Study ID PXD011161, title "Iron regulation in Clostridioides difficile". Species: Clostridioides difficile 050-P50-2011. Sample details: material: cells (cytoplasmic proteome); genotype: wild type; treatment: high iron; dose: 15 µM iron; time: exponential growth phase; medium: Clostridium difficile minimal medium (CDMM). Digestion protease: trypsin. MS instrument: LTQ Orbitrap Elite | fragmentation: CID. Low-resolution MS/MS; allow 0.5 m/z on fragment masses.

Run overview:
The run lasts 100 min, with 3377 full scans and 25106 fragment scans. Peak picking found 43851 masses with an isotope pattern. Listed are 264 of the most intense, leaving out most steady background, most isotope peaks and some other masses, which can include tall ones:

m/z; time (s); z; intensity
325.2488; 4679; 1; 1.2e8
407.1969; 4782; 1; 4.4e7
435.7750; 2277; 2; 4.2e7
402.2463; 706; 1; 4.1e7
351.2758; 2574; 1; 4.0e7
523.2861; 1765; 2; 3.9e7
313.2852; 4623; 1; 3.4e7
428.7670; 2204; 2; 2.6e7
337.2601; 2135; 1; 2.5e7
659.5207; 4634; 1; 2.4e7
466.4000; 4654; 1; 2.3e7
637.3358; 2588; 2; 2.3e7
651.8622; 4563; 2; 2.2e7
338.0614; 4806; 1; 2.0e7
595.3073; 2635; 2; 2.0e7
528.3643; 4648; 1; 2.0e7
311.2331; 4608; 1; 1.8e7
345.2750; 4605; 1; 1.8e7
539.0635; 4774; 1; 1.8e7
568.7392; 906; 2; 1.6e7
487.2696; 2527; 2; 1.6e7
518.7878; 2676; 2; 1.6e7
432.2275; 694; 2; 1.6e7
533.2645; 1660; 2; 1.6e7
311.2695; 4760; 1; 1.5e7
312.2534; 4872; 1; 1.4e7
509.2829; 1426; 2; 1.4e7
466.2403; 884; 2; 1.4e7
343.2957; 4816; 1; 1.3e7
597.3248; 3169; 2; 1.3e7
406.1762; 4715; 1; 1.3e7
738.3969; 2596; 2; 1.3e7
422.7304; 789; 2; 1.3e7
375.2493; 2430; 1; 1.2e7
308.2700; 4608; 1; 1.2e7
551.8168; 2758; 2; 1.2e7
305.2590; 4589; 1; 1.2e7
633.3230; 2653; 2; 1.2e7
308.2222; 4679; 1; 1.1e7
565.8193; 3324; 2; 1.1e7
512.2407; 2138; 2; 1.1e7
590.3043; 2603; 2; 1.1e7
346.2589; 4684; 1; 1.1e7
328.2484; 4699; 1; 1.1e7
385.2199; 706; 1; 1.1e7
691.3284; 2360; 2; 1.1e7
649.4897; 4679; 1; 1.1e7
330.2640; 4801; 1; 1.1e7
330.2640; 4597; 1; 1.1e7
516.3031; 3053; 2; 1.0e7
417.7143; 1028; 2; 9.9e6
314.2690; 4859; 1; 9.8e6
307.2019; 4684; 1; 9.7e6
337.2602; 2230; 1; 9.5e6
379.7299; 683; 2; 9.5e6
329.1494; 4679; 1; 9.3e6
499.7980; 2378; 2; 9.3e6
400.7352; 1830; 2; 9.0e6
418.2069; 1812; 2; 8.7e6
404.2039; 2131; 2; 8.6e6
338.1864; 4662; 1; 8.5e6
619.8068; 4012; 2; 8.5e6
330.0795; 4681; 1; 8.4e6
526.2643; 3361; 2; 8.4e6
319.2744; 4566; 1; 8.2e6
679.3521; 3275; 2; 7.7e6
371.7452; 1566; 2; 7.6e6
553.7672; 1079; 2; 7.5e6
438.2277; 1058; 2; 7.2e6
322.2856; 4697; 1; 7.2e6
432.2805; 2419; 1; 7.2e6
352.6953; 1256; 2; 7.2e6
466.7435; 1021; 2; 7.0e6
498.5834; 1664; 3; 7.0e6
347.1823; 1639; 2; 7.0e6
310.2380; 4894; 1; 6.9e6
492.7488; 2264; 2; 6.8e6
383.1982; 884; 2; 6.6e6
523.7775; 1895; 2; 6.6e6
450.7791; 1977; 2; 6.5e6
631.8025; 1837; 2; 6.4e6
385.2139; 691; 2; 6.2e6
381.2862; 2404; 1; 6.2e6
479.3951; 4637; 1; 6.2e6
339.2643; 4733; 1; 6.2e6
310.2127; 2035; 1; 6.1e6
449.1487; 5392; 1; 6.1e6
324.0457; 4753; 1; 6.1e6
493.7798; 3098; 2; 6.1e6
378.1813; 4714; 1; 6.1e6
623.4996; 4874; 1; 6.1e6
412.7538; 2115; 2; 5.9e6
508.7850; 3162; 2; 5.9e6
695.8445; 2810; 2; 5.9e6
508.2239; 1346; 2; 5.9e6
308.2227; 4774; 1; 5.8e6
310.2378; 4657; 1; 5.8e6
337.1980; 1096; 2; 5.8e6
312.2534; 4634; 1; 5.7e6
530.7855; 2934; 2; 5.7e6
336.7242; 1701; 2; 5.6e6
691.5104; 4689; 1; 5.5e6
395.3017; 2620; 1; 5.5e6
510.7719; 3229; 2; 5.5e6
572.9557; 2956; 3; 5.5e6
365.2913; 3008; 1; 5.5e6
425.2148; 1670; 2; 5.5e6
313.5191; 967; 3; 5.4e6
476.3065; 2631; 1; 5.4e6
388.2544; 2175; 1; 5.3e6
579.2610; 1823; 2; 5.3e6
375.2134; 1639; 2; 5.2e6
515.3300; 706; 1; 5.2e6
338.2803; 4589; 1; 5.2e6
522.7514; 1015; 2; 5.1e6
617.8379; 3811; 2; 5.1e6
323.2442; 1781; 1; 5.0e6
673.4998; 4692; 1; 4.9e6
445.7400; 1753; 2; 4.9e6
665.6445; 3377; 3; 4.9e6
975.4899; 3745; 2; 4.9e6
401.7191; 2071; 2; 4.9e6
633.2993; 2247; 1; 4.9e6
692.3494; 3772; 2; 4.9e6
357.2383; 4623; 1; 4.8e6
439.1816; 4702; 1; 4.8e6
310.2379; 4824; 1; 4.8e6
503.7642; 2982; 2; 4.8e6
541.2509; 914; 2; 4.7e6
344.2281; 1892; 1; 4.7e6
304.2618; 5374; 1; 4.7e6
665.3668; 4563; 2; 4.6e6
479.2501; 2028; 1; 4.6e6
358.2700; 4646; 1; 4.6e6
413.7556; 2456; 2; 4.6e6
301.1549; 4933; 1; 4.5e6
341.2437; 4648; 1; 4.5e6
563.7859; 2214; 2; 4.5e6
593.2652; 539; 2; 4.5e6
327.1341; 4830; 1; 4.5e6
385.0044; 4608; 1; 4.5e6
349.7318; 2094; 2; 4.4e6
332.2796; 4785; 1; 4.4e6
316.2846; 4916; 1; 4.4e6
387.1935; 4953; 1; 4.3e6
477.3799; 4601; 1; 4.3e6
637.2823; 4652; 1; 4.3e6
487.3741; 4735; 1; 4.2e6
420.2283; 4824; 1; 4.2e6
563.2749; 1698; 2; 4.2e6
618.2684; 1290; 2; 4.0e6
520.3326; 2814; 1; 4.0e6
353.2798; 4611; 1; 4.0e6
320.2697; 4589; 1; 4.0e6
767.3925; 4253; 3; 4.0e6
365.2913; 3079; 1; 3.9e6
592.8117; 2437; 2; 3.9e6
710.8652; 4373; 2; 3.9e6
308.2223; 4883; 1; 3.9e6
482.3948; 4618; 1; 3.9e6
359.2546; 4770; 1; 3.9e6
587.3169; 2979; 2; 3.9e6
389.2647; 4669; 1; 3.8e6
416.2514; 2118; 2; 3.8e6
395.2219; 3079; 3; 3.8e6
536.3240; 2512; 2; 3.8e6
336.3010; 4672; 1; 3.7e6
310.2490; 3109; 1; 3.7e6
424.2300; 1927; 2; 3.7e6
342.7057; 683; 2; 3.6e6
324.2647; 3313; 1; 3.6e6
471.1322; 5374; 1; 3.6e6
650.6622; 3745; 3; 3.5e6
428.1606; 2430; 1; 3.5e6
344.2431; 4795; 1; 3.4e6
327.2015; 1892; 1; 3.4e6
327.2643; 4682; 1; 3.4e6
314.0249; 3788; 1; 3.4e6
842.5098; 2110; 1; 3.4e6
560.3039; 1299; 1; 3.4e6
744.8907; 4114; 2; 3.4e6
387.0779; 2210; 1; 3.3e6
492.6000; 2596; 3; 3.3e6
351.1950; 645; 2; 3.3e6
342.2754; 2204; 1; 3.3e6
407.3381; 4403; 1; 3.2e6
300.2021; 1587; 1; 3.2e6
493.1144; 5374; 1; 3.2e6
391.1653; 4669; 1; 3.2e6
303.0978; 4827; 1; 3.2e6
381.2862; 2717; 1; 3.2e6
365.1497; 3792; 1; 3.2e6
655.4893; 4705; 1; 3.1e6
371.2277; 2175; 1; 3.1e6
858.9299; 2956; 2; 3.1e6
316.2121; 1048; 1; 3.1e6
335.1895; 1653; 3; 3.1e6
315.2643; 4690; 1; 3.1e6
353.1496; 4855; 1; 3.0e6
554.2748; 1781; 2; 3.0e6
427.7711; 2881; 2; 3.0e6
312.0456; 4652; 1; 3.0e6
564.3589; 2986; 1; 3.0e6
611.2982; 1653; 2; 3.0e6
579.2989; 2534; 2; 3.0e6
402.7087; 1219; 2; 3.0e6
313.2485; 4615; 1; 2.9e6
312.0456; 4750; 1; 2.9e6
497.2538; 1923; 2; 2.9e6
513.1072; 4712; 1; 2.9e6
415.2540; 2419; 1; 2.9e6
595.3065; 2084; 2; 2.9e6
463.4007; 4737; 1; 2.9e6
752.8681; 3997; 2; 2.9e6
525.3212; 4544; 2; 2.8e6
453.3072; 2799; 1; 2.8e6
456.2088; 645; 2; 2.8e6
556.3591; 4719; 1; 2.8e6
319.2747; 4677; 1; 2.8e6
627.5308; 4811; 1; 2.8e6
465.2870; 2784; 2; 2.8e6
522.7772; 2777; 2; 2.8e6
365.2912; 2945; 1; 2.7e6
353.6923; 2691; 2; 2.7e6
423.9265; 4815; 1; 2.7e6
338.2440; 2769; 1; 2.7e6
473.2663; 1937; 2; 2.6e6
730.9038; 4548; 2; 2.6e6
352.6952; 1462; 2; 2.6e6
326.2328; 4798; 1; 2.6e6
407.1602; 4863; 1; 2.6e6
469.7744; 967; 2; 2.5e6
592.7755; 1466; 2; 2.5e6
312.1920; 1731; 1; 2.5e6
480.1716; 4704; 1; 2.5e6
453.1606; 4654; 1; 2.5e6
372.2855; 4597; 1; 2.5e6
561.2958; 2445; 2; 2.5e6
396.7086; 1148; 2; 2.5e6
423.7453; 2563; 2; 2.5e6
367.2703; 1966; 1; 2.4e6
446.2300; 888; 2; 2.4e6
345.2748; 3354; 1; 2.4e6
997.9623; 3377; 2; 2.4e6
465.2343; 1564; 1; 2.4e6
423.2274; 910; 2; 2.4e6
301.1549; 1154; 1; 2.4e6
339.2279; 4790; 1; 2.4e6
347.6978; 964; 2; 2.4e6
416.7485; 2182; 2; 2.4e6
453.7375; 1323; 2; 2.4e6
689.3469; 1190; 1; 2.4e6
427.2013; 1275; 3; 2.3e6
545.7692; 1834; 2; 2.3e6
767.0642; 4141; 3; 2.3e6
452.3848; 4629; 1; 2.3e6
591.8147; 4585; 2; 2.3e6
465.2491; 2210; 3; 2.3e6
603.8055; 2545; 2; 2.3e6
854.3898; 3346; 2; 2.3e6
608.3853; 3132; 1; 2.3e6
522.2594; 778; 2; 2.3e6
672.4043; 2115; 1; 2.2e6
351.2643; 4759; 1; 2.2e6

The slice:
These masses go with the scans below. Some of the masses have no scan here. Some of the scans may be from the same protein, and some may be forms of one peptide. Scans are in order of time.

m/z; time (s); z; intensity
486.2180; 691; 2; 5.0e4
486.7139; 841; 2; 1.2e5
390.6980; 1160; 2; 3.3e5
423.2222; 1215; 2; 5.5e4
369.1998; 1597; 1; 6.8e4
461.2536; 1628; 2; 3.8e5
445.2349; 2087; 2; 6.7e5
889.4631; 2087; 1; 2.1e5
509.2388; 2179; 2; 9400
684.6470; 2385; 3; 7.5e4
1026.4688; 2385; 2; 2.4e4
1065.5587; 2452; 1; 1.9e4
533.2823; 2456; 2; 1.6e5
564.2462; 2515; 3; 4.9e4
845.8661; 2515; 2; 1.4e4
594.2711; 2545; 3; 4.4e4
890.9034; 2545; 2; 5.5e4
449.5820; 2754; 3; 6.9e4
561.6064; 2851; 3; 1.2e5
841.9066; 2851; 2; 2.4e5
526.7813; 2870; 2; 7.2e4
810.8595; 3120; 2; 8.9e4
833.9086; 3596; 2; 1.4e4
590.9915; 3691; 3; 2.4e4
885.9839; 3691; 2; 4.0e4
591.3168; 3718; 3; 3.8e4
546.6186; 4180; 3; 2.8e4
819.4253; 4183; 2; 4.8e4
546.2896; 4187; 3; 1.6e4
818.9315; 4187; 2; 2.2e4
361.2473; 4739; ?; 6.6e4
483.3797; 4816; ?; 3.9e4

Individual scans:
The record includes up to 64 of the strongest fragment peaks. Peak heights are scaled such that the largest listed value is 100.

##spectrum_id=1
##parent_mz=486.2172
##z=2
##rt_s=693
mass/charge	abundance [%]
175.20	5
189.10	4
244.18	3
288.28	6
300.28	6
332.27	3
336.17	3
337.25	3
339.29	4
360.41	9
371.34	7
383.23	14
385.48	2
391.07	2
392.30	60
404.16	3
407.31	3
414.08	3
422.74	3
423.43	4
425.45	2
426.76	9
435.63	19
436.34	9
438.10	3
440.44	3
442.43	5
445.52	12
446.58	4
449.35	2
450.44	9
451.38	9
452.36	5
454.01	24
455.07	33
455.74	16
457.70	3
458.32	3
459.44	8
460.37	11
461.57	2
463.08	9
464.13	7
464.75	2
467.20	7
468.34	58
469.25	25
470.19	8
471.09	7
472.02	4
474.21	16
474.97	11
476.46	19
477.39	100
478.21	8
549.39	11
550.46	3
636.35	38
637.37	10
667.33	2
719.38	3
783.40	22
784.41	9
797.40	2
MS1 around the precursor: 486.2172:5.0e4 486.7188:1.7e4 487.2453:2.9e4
Annotated peaks:
y1	175.20
y2	288.28
y4	549.39
y5	636.35
y6	783.40
y6^2	392.30
b2	189.10
b3	336.17
b7	797.40
b6-NH3	667.33
precursor-H2O^2	477.39
y4 M+1	550.46
y5 M+1	637.37
y6 M+1	784.41
Putative peptide: TSM(+15.99)SNM(+15.99)LR, probability 0.99
Protein: CD00300 protein (CD00300, W0UT76)

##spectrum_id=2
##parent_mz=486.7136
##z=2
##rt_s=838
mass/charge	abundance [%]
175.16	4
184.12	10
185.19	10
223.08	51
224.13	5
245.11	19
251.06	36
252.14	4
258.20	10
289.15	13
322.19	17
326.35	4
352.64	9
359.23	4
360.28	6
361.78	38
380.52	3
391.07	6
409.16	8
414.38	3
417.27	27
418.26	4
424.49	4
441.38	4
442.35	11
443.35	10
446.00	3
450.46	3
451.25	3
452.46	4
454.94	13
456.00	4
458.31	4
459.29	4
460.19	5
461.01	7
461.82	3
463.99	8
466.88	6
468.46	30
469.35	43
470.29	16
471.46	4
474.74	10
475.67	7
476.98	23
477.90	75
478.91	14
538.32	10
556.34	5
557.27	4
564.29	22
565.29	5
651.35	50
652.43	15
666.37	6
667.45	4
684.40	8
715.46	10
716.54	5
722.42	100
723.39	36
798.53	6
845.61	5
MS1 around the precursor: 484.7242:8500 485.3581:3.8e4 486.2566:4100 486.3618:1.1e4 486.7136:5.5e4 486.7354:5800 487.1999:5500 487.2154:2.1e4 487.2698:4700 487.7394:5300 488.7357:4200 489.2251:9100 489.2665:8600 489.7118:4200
Annotated peaks:
y1	175.16
y3	289.15
y4	360.28
y5	417.27
y6	564.29
y7	651.35
y8	722.42
y8^2	361.78
b2	251.06
b3	322.19
b4	409.16
b5	556.34
b7	684.40
b5-H2O	538.32
b7-H2O	666.37
a2	223.08
precursor-H2O^2	477.90
y5 M+1	418.26
y6 M+1	565.29
y7 M+1	652.43
y8 M+1	723.39
Putative peptide: SYASM(+15.99)GAGGR, probability 0.99
Protein: CD00300 protein (CD00300, W0UT76)

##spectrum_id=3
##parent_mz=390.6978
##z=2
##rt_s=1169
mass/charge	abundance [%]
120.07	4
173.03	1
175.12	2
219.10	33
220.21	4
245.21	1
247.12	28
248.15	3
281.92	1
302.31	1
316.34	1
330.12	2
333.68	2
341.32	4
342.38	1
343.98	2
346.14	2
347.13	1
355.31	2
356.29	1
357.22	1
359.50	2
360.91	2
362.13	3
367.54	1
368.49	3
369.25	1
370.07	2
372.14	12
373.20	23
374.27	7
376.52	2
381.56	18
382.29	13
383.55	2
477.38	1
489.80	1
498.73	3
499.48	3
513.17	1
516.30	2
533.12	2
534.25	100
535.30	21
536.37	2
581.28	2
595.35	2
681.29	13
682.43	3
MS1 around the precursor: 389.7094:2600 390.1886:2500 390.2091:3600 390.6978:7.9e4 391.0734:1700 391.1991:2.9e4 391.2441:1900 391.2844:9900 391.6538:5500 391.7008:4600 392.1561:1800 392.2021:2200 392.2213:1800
Annotated peaks:
y5	534.25
y6	681.29
y6^2	341.32
b2	247.12
y5-H2O	516.30
a2	219.10
precursor-H2O^2	381.56
Imm-F	120.07
y5 M+1	535.30
y6 M+1	682.43
Putative peptide: VFGTNDK, probability 0.95
Protein: Carbon starvation protein A (yjiY, A0A9X8EVZ5)

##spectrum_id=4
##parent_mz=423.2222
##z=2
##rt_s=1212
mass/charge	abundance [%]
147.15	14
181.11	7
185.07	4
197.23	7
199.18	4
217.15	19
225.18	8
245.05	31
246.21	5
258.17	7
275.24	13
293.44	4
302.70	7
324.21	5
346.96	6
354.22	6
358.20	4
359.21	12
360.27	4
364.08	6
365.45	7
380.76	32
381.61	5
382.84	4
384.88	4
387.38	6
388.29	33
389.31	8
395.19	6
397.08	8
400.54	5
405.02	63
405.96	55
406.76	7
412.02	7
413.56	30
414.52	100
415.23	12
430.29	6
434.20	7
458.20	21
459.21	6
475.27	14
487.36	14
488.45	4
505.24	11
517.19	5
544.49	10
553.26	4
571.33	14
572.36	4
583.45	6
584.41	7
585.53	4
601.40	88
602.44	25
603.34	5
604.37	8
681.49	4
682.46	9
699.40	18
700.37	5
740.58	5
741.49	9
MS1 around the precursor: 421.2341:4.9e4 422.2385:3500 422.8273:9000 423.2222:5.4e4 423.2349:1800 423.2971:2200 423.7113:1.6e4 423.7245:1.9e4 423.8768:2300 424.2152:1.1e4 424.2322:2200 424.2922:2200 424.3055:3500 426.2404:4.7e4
Annotated peaks:
y1	147.15
y2	275.24
y3	388.29
y4	487.36
y5	601.40
b2	245.05
b3	359.21
b4	458.20
b5	571.33
b6	699.40
y2-NH3	258.17
y5-NH3	584.41
b5-H2O	553.26
a2	217.15
precursor-H2O^2	414.52
b3 M+1	360.27
y3 M+1	389.31
b4 M+1	459.21
y4 M+1	488.45
b5 M+1	572.36
y5 M+1	602.44
b6 M+1	700.37
Putative peptide: DENVIQK, probability 0.95
Protein: Ferrous iron transport protein B (feoB, A0A031WEL2)

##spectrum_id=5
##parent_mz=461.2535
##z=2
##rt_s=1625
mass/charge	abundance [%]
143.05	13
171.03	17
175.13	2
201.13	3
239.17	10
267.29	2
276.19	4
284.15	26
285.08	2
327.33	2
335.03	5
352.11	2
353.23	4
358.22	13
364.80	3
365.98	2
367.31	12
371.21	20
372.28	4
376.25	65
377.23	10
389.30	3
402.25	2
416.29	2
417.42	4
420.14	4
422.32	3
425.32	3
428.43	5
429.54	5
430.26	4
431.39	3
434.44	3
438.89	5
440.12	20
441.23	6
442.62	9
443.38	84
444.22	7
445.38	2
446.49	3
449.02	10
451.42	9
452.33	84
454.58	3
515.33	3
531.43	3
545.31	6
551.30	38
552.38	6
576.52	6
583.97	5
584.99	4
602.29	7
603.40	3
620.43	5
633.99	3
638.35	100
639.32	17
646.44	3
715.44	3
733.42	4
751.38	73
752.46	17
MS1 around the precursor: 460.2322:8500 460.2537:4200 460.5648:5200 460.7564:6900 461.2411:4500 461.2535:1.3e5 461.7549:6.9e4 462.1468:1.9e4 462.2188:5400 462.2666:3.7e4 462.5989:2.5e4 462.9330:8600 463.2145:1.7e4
Annotated peaks:
y1	175.13
y2	276.19
y3	377.23
y5	551.30
y6	638.35
y7	751.38
y7^2	376.25
b2	171.03
b3	284.15
b4	371.21
b6	545.31
b7	646.44
y7-H2O	733.42
y7-H2O^2	367.31
b4-H2O	353.23
a2	143.05
a5	430.26
precursor-H2O^2	452.33
b4 M+1	372.28
y5 M+1	552.38
y6 M+1	639.32
y7 M+1	752.46
Putative peptide: GILSSSTTR, probability 0.50; GLLSSSTTR, probability 0.50
Protein: CD00300 protein (CD00300, W0UT76)

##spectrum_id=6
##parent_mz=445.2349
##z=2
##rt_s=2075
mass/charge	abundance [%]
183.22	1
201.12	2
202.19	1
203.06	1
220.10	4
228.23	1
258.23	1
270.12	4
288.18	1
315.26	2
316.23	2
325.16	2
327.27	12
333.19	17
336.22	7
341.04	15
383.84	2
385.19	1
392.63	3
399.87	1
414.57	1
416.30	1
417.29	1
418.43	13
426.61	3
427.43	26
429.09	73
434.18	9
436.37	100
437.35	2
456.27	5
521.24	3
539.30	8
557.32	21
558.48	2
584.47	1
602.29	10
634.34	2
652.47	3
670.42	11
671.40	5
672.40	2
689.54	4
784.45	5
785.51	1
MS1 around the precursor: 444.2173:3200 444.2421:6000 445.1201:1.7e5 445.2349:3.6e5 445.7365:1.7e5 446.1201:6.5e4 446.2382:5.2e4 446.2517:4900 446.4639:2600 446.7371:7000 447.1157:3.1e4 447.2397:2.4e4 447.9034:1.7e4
Annotated peaks:
y2	220.10
y3	333.19
y4	434.18
y6	602.29
b2	201.12
b5	456.27
b6	557.32
b7	670.42
b8	784.45
y3-H2O	315.26
b3-H2O	270.12
b6-H2O	539.30
b7-H2O	652.47
precursor-H2O^2	436.37
b6 M+1	558.48
b8 M+1	785.51
Putative peptide: LSSPATLNS, probability 0.99
Protein: Trypsin (P00761, Sus scrofa), a common contaminant

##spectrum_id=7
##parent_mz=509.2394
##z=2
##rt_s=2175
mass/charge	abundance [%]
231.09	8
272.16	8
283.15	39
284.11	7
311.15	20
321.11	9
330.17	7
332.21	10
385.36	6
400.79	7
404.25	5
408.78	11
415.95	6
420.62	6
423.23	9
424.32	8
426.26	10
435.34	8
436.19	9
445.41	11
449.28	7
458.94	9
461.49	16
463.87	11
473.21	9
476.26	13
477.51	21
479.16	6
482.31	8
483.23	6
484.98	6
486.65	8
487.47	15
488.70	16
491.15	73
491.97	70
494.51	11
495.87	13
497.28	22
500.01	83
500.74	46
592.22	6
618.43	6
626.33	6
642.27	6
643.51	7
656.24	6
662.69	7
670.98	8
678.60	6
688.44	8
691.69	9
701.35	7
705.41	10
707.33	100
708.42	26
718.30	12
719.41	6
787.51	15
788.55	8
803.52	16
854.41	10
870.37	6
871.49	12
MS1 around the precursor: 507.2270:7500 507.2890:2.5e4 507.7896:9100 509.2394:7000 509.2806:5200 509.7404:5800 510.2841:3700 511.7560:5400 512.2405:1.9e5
Annotated peaks:
y3	332.21
y4	445.41
y6	707.33
y7	870.37
b2	311.15
b3	426.26
b7	871.49
b7-NH3	854.41
a2	283.15
precursor-H2O^2	500.01
y6 M+1	708.42
Putative peptide: FYDM(+15.99)IGQK, probability 0.99
Protein: Cyclic-di-AMP phosphodiesterase (SAMEA1710456_01859, A0AAX3GZX6)

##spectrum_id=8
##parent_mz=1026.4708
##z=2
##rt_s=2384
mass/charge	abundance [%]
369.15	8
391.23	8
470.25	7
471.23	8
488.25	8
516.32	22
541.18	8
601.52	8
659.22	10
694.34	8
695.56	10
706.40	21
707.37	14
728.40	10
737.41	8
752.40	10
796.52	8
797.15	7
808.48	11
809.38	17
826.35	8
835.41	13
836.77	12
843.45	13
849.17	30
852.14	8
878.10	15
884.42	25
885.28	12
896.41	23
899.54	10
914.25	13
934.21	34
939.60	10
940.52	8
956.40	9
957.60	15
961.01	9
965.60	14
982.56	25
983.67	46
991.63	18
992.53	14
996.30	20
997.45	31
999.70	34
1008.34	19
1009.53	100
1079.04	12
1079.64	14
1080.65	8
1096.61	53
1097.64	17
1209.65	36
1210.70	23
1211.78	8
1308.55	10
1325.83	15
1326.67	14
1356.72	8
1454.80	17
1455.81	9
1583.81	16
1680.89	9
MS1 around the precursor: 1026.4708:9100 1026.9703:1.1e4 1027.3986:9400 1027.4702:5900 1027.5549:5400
Annotated peaks:
y6	706.40
y7	835.41
y8	982.56
y9	1096.61
y10	1209.65
y14^2	849.17
y15^2	884.42
y16^2	934.21
b5	470.25
b7	728.40
b8	843.45
b9	956.40
y8-NH3	965.60
b8-NH3	826.35
b9-NH3 or b17^2	939.60
y9 M+1	1097.64
y10 M+1	1210.70
Putative peptide: ANVANEEDINFESSNKDR, probability 0.99
Protein: CD00300 protein (CD00300, W0UT76)

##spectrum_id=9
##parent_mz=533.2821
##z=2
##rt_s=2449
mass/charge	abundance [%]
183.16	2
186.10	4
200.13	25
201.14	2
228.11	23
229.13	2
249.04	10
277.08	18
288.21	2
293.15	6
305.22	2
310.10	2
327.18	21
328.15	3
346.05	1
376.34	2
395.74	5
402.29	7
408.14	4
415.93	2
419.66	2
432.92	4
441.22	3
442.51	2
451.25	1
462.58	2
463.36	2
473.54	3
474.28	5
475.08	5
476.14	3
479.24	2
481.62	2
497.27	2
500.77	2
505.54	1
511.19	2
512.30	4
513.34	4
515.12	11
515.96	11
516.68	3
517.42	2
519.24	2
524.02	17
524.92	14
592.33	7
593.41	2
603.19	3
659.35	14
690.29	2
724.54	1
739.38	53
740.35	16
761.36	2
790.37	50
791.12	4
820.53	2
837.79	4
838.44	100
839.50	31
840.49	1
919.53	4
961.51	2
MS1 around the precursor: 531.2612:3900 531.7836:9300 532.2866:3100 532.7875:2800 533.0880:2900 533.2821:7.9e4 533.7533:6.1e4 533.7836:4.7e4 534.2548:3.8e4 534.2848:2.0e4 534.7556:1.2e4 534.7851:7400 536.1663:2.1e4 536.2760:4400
Annotated peaks:
y3	305.22
y5	463.36
y6	592.33
y7	739.38
y8	838.44
b2	228.11
b3	327.18
b4	474.28
b5	603.19
b9	919.53
y2-H2O	186.10
b3-NH3	310.10
a2	200.13
precursor-H2O^2	524.02
y6 M+1	593.41
y7 M+1	740.35
y8 M+1	839.50
Putative peptide: NIVFESATGK, probability 0.99
Protein: CD00300 protein (CD00300, W0UT76)

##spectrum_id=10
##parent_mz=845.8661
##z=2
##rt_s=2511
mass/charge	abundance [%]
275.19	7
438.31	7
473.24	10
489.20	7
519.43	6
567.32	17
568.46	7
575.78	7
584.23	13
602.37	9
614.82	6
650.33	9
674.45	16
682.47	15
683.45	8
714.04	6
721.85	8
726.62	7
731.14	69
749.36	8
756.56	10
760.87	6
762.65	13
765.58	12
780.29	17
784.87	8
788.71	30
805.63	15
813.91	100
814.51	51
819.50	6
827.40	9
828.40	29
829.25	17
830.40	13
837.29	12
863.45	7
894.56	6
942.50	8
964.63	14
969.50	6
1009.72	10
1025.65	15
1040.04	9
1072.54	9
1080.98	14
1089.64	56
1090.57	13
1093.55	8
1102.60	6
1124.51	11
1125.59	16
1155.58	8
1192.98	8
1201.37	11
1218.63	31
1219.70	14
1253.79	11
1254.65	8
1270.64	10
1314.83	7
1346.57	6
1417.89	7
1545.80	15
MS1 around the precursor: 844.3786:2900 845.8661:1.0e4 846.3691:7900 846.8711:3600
Annotated peaks:
y2	275.19
y3	438.31
y4	567.32
y5	682.47
y7	942.50
y8	1089.64
y9	1218.63
y10	1346.57
y11^2	731.14
y12^2	788.71
b4	473.24
b5	602.37
b6	749.36
b8	1009.72
b9	1124.51
b10	1253.79
y8-NH3	1072.54
b5-H2O	584.23
precursor-H2O^2	837.29
y4 M+1	568.46
y5 M+1	683.45
y8 M+1	1090.57
y9 M+1	1219.70
b10 M+1	1254.65
Putative peptide: DDNKEFLM(+15.99)DEYQK, probability 0.99
Protein: CD00300 protein (CD00300, W0UT76)

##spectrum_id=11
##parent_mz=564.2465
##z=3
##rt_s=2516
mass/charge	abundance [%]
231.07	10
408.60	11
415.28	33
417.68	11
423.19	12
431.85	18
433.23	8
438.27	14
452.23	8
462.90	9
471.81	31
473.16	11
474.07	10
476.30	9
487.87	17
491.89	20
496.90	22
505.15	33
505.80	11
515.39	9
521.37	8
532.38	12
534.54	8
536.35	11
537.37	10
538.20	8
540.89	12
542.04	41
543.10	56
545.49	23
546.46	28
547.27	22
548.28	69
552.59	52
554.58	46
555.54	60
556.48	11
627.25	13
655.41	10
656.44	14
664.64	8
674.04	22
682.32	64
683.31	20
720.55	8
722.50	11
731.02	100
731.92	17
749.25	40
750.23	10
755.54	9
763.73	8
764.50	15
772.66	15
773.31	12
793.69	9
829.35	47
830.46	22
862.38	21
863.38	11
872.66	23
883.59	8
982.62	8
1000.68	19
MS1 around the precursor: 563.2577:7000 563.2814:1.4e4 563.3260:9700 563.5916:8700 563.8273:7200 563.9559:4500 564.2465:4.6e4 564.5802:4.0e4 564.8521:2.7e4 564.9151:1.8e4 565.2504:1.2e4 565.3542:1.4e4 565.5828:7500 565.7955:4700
The same neutral mass as scan 10, in a different charge state and at about the same time. The peaks in common include that scan's b4, b6, y3, y5 and y11^2.
Annotated peaks:
y3	438.27
y5	682.32
y6	829.35
y6^2	415.28
y7^2	471.81
y8^2	545.49
y10^2	674.04
y11^2	731.02
b2	231.07
b4	473.16
b6	749.25
b7	862.38
b7^2	431.85
b8^2	505.15
b10^2	627.25
y5 M+1	683.31
b6 M+1	750.23
y6 M+1	830.46
b7 M+1	863.38
Putative peptide: DDNKEFLM(+15.99)DEYQK, probability 0.99
Protein: CD00300 protein (CD00300, W0UT76)

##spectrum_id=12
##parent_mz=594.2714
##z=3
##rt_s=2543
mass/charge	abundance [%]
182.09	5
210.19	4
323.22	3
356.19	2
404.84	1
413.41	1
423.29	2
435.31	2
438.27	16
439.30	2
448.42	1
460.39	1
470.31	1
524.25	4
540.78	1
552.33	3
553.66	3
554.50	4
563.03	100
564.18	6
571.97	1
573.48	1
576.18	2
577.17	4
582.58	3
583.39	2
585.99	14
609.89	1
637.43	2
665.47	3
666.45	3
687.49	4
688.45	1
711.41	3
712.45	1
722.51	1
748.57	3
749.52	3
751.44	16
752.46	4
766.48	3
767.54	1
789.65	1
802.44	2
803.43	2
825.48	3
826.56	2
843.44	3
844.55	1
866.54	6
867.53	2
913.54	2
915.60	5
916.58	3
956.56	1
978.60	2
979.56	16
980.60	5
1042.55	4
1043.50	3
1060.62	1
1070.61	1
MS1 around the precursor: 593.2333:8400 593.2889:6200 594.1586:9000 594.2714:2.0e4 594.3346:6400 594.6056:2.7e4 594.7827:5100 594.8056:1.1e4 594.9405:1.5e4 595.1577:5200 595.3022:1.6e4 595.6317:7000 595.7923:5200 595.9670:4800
Compared with scan 8, the neutral mass is about 271.13 Da lighter. The peaks in common include scan 8's b8. Moved by the same mass: scan 8's y6 to 435.31 (y4 here), y9 to 825.48 (y7 here).
Annotated peaks:
y4	435.31
y7	825.48
b8	843.44
y7 M+1	826.56
b8 M+1	844.55
Putative peptide: ANVANEEDINFESSNK, probability 0.90
Protein: CD00300 protein (CD00300, W0UT76)

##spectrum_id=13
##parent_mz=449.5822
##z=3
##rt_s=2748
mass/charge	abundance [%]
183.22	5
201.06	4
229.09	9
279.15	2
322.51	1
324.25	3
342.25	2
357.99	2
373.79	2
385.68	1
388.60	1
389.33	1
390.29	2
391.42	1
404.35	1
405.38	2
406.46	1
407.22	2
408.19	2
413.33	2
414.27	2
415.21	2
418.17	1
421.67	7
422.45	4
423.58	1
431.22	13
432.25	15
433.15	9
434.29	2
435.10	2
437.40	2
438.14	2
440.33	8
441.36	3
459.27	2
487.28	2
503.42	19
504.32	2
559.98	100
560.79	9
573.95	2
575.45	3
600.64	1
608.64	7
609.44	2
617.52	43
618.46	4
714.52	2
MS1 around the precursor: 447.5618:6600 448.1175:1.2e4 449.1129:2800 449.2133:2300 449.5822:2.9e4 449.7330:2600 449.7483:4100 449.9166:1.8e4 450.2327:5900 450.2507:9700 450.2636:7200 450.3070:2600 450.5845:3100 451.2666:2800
Annotated peaks:
y4	503.42
y9^2	559.98
y9^3	373.79
b2	229.09
b3-H2O	324.25
y5 or y10^2	617.52
y4 M+1	504.32
Putative peptide: LDLYKPNLNEK, probability 0.99
Protein: CD00300 protein (CD00300, W0UT76)

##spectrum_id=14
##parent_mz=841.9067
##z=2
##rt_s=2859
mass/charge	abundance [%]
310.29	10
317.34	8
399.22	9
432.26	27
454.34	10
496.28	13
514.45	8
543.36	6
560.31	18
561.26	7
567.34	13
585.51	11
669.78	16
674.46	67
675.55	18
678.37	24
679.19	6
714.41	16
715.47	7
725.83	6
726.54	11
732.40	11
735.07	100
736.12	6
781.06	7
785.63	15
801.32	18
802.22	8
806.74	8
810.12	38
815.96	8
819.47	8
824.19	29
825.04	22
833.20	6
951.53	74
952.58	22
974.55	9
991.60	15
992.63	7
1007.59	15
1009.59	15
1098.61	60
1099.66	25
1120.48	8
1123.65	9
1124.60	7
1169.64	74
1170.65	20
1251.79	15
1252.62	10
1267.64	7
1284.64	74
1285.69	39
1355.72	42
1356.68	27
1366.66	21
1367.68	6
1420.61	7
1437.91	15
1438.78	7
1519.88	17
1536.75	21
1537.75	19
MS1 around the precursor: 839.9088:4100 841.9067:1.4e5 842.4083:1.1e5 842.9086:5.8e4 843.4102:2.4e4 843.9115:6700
Annotated peaks:
y3	317.34
y4	432.26
y5	560.31
y6	674.46
y8	951.53
y9	1098.61
y10	1169.64
y11	1284.64
y12	1355.72
y12^2	678.37
y13^2	735.07
y14^2	785.63
b4	399.22
b5	514.45
b7	732.40
b9	1009.59
b10	1123.65
b12	1366.66
b14	1536.75
y5-NH3	543.36
y7-H2O	819.47
y11-NH3	1267.64
y13-H2O^2	725.83
b3-H2O	310.29
b5-H2O	496.28
b6-H2O	567.34
b7-H2O	714.41
b9-H2O	991.60
b13-NH3	1420.61
b6 or y10^2	585.51
precursor-H2O^2	833.20
y5 M+1	561.26
y6 M+1	675.55
b7-H2O M+1	715.47
y8 M+1	952.58
y9 M+1	1099.66
b10 M+1	1124.60
y10 M+1	1170.65
y11 M+1	1285.69
y12 M+1	1356.68
b12 M+1	1367.68
b14 M+1	1537.75
Putative peptide: LTIADAM(+15.99)NYNQDAVK, probability 0.99
Protein: Carbon starvation protein A (yjiY, A0A9X8EVZ5)

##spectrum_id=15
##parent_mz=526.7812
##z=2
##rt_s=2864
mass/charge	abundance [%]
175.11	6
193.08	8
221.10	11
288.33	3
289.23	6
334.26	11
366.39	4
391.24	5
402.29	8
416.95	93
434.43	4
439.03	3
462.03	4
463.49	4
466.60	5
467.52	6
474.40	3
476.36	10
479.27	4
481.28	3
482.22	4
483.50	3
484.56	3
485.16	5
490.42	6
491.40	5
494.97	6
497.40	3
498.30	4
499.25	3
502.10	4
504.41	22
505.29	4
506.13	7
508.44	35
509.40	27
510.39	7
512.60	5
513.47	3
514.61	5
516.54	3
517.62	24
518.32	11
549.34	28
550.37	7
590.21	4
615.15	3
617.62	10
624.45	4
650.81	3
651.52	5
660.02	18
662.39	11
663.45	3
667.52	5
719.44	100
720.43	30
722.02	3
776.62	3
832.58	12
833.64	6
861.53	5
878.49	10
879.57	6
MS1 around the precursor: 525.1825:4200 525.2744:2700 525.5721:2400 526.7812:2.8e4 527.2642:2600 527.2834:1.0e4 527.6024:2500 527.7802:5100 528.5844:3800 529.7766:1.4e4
Annotated peaks:
y1	175.11
y2	288.33
y3	402.29
y4	549.34
y5	662.39
y6	719.44
y7	832.58
y7^2	416.95
b2	221.10
b3	334.26
b4	391.24
b5	504.41
b8	878.49
b8-NH3	861.53
a2	193.08
a5	476.36
precursor-H2O^2	517.62
b5 M+1	505.29
y4 M+1	550.37
y5 M+1	663.45
y6 M+1	720.43
y7 M+1	833.64
b8 M+1	879.57
Putative peptide: GYIGLM(+15.99)NIR, probability 0.99
Protein: CD00300 protein (CD00300, W0UT76)

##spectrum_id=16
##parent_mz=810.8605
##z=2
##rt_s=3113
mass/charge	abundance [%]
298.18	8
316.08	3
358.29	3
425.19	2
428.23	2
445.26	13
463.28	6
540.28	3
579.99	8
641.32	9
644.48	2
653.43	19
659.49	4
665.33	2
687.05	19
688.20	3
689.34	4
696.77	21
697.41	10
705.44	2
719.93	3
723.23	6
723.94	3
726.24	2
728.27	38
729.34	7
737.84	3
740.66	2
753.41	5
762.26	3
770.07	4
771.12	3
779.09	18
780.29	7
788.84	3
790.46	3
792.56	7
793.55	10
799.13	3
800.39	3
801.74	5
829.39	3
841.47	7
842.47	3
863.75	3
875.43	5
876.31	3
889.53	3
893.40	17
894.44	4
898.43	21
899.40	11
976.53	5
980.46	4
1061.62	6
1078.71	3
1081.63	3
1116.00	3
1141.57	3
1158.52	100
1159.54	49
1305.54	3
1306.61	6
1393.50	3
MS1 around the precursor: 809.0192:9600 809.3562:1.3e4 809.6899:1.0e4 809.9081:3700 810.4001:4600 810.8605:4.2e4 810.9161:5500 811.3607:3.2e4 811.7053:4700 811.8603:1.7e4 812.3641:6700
Annotated peaks:
y3	425.19
y4	540.28
y5	641.32
y6	728.27
y7	841.47
y8	898.43
y9	1061.62
y10	1158.52
y10^2	579.99
y11	1305.54
y11^2	653.43
y12^2	696.77
y13^2	753.41
b3	316.08
b4	463.28
b6	723.23
b7	780.29
b8	893.40
b9	980.46
b10	1081.63
y10-NH3	1141.57
b3-H2O	298.18
b4-H2O	445.26
b6-H2O	705.44
b7-H2O	762.26
b8-H2O	875.43
y6 M+1	729.34
y7 M+1	842.47
b8-H2O M+1	876.31
b8 M+1	894.44
y8 M+1	899.40
y10 M+1	1159.54
Putative peptide: DLSM(+15.99)PYGISTDYDK, probability 0.99
Protein: CD00300 protein (CD00300, W0UT76)

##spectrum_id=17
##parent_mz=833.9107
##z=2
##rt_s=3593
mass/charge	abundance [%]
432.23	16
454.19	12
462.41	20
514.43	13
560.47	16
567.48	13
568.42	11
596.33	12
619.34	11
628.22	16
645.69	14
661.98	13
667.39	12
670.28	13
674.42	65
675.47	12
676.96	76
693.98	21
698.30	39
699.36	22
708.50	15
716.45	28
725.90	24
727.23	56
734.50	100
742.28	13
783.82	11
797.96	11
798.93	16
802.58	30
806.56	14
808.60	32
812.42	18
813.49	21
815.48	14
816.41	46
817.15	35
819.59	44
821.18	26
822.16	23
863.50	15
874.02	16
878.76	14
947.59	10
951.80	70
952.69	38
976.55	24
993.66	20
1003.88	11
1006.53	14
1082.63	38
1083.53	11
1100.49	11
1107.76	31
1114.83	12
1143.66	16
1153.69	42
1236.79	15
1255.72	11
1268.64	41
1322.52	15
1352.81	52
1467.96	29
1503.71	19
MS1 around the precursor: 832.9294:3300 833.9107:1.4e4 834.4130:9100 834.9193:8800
Against scan 14, the neutral mass is about 15.99 Da lighter. Shared peaks include scan 14's b5, y4, y5 and y6. Shifted by that mass: that scan's b7 to 716.45, b9 to 993.66, b10 to 1107.76, y9 to 1082.63, y10 to 1153.69.
Annotated peaks:
y4	432.23
y5	560.47
y6	674.42
y9	1082.63
y10	1153.69
y11	1268.64
y13^2	727.23
b5	514.43
b7	716.45
b9	993.66
b10	1107.76
b6-H2O	567.48
b8-NH3	813.49
b9-NH3	976.55
b14-NH3	1503.71
a8	802.58
y6 M+1	675.47
y9 M+1	1083.53
Putative peptide: LTIADAMNYNQDAVK, probability 0.99
Protein: Carbon starvation protein A (yjiY, A0A9X8EVZ5)

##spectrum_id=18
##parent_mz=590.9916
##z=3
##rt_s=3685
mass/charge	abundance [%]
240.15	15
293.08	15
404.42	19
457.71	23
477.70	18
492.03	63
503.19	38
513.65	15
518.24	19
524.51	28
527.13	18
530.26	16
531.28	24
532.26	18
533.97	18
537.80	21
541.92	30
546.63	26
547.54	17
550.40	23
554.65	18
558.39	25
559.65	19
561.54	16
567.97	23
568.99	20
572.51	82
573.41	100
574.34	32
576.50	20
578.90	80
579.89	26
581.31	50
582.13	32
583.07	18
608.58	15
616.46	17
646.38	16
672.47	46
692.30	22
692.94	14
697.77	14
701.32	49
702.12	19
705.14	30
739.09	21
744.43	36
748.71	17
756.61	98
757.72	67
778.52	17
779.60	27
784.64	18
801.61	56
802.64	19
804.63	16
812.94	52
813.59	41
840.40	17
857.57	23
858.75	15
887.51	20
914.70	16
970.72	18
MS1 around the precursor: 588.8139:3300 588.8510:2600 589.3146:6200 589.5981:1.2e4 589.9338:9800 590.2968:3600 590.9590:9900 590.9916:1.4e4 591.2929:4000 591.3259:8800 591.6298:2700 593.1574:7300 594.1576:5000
Annotated peaks:
y5	558.39
y6	672.47
y7	801.61
y8	914.70
y13^2	701.32
b8	744.43
b9	857.57
b11^2	550.40
b15^2	756.61
b16^2	812.94
b3-H2O	240.15
y7 M+1	802.64
b9 M+1	858.75
Putative peptide: ASVLGNSDIIENGQLIK, probability 0.99
Protein: CD00300 protein (CD00300, W0UT76)

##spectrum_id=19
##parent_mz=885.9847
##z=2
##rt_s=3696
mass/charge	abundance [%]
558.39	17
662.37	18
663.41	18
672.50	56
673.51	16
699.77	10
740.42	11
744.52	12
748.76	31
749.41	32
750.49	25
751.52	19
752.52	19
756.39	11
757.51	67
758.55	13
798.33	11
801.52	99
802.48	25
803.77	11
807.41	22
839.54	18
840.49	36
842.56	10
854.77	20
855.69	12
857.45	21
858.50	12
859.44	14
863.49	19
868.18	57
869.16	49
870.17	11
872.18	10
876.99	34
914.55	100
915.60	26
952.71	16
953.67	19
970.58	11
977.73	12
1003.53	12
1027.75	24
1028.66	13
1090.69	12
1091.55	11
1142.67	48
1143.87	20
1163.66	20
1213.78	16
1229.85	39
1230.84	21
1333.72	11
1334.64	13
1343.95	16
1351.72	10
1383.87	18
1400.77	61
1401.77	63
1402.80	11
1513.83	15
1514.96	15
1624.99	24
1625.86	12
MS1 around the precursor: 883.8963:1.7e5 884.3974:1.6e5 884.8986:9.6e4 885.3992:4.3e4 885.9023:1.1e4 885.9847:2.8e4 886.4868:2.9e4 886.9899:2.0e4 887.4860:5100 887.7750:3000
The same neutral mass as scan 18, at another charge and at about the same time. Recurring here: that scan's b8, b9, y5, y6, y7 and y8.
Annotated peaks:
y5	558.39
y6	672.50
y7	801.52
y8	914.55
y9	1027.75
y10	1142.67
y11	1229.85
y13	1400.77
y14	1513.83
y14^2	757.51
b8	744.52
b9	857.45
b10	970.58
b12	1213.78
b16	1624.99
b9-H2O	839.54
b9-NH3	840.49
precursor-H2O^2	876.99
y6 M+1	673.51
y7 M+1	802.48
b9 M+1	858.50
y8 M+1	915.60
y9 M+1	1028.66
y10 M+1	1143.87
y11 M+1	1230.84
y13 M+1	1401.77
y14 M+1	1514.96
b16 M+1	1625.86
Putative peptide: ASVLGNSDIIENGQLIK, probability 0.99
Protein: CD00300 protein (CD00300, W0UT76)

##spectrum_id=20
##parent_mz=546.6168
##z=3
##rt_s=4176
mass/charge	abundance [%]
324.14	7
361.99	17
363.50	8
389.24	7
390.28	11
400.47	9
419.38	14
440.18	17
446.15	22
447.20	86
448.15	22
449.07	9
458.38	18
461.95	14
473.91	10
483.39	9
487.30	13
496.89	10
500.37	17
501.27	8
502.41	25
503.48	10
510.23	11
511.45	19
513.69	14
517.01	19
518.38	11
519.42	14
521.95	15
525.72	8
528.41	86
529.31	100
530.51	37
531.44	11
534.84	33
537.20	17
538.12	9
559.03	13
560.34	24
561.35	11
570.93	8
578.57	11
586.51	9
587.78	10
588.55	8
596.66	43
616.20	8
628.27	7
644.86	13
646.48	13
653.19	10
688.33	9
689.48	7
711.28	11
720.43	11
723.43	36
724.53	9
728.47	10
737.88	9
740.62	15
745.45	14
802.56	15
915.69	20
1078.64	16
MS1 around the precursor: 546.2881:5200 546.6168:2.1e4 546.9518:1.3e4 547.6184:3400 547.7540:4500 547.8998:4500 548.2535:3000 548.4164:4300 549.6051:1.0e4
Annotated peaks:
y4	390.28
y5	447.20
y6	560.34
y7	723.43
y10^2	496.89
y15^2	740.62
b7	646.48
b8	745.45
b9	802.56
b10	915.69
b10^2	458.38
b11	1078.64
b12^2	596.66
b7-H2O	628.27
y5 M+1	448.15
y6 M+1	561.35
y7 M+1	724.53
Putative peptide: GTSASELVGLYLGN(+0.98)GAK, probability 0.90
Protein: Carbon starvation protein A (yjiY, A0A9X8EVZ5)

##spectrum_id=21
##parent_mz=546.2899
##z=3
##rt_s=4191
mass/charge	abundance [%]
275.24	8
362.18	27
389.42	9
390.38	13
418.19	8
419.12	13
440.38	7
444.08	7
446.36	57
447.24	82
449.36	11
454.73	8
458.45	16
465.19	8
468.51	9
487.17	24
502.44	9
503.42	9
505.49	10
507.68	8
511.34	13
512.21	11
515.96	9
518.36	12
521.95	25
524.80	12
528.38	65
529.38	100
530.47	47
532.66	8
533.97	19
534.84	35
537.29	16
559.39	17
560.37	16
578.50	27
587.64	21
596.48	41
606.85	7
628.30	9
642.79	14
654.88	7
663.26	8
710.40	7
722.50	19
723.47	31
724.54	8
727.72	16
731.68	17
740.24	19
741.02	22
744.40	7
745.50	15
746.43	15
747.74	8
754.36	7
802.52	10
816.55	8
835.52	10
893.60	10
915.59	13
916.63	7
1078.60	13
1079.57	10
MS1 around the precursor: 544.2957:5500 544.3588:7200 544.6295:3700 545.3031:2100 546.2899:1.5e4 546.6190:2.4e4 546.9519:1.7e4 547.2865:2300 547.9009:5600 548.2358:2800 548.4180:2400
Relative to scan 20, this peptide measures about 0.98 Da lighter. The peaks in common include scan 20's b8, b9, b10, b10^2, b11, b12^2 and y15^2.
Annotated peaks:
y3	275.24
y4	389.42
y5	446.36
y6	559.39
y7	722.50
y8	835.52
y8^2	418.19
y9^2	447.24
y15^2	740.24
b8	745.50
b9	802.52
b10	915.59
b10^2	458.45
b11	1078.60
b12^2	596.48
b15^2	710.40
b7-H2O	628.30
b12-H2O^2	587.64
b10 M+1	916.63
b11 M+1	1079.57
Putative peptide: GTSASELVGLYLGNGAK, probability 0.99
Protein: Carbon starvation protein A (yjiY, A0A9X8EVZ5)

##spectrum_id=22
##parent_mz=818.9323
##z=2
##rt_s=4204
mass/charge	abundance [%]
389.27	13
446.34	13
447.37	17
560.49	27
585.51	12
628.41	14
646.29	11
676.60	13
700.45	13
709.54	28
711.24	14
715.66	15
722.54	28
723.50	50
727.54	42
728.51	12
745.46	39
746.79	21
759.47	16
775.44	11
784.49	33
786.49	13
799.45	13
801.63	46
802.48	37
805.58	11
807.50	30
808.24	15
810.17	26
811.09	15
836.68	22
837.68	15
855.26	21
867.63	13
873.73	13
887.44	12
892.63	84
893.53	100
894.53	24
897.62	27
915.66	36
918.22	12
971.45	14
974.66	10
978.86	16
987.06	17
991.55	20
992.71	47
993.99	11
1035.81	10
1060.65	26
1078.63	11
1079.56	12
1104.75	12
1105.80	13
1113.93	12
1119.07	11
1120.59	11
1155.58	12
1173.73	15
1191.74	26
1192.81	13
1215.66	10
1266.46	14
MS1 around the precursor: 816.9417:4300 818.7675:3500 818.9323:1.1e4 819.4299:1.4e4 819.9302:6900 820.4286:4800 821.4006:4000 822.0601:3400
The same neutral mass as scan 21, in a different charge state and at about the same time. Shared peaks include that scan's b8, b10, b11, y4, y5 and y7.
Annotated peaks:
y4	389.27
y5	446.34
y7	722.54
y9	892.63
y10	991.55
y11	1104.75
b7	646.29
b8	745.46
b10	915.66
b11	1078.63
b12	1191.74
y10-NH3	974.66
b7-H2O	628.41
b8-H2O	727.54
b9-H2O	784.49
b10-H2O	897.62
b11-H2O	1060.65
b12-H2O	1173.73
precursor-H2O^2	810.17
b8-H2O M+1	728.51
b12 M+1	1192.81
Putative peptide: GTSASELVGLYLGNGAK, probability 0.99
Protein: Carbon starvation protein A (yjiY, A0A9X8EVZ5)

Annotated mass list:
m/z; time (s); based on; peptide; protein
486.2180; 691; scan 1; TSM(+15.99)SNM(+15.99)LR; CD00300 protein (W0UT76)
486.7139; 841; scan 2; SYASM(+15.99)GAGGR; CD00300 protein (W0UT76)
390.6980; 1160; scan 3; VFGTNDK; yjiY
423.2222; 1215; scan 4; DENVIQK; feoB
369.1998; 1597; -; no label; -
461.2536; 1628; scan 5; GILSSSTTR (I or L uncertain); CD00300 protein (W0UT76)
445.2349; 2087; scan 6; LSSPATLNS; Trypsin (P00761) of Sus scrofa, a contaminant
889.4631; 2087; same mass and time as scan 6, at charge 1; LSSPATLNS; Trypsin (P00761) of Sus scrofa, a contaminant
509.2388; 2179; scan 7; FYDM(+15.99)IGQK; Cyclic-di-AMP phosphodiesterase (A0AAX3GZX6)
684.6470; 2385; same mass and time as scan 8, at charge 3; ANVANEEDINFESSNKDR; CD00300 protein (W0UT76)
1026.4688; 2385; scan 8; ANVANEEDINFESSNKDR; CD00300 protein (W0UT76)
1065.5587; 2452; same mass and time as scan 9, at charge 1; NIVFESATGK; CD00300 protein (W0UT76)
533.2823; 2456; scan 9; NIVFESATGK; CD00300 protein (W0UT76)
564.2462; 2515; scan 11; DDNKEFLM(+15.99)DEYQK; CD00300 protein (W0UT76)
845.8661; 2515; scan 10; DDNKEFLM(+15.99)DEYQK; CD00300 protein (W0UT76)
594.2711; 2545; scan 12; ANVANEEDINFESSNK; CD00300 protein (W0UT76)
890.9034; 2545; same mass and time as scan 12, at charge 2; ANVANEEDINFESSNK; CD00300 protein (W0UT76)
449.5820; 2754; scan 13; LDLYKPNLNEK; CD00300 protein (W0UT76)
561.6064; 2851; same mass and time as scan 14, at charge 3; LTIADAM(+15.99)NYNQDAVK; yjiY
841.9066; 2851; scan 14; LTIADAM(+15.99)NYNQDAVK; yjiY
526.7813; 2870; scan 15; GYIGLM(+15.99)NIR; CD00300 protein (W0UT76)
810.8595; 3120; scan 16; DLSM(+15.99)PYGISTDYDK; CD00300 protein (W0UT76)
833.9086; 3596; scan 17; LTIADAMNYNQDAVK; yjiY
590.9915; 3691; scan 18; ASVLGNSDIIENGQLIK; CD00300 protein (W0UT76)
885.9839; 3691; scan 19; ASVLGNSDIIENGQLIK; CD00300 protein (W0UT76)
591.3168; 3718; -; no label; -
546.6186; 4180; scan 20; GTSASELVGLYLGN(+0.98)GAK; yjiY
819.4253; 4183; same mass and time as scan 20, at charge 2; GTSASELVGLYLGN(+0.98)GAK; yjiY
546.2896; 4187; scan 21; GTSASELVGLYLGNGAK; yjiY
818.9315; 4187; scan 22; GTSASELVGLYLGNGAK; yjiY
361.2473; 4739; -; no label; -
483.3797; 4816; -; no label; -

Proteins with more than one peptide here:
- Scans 1, 2, 5, 8, 9, 10, 11, 12, 13, 15, 16, 18 and 19: 11 peptides of CD00300 protein (CD00300, W0UT76). These scans cover residues 42-49, 61-69, 79-116, 157-173, 200-213, 238-248, 308-316 and 352-364 of its 725 residues.
- Scans 3, 14, 17, 20, 21 and 22: 3 peptides of Carbon starvation protein A (yjiY, A0A9X8EVZ5). These scans cover residues 25-31, 108-124 and 341-355 of its 473 residues.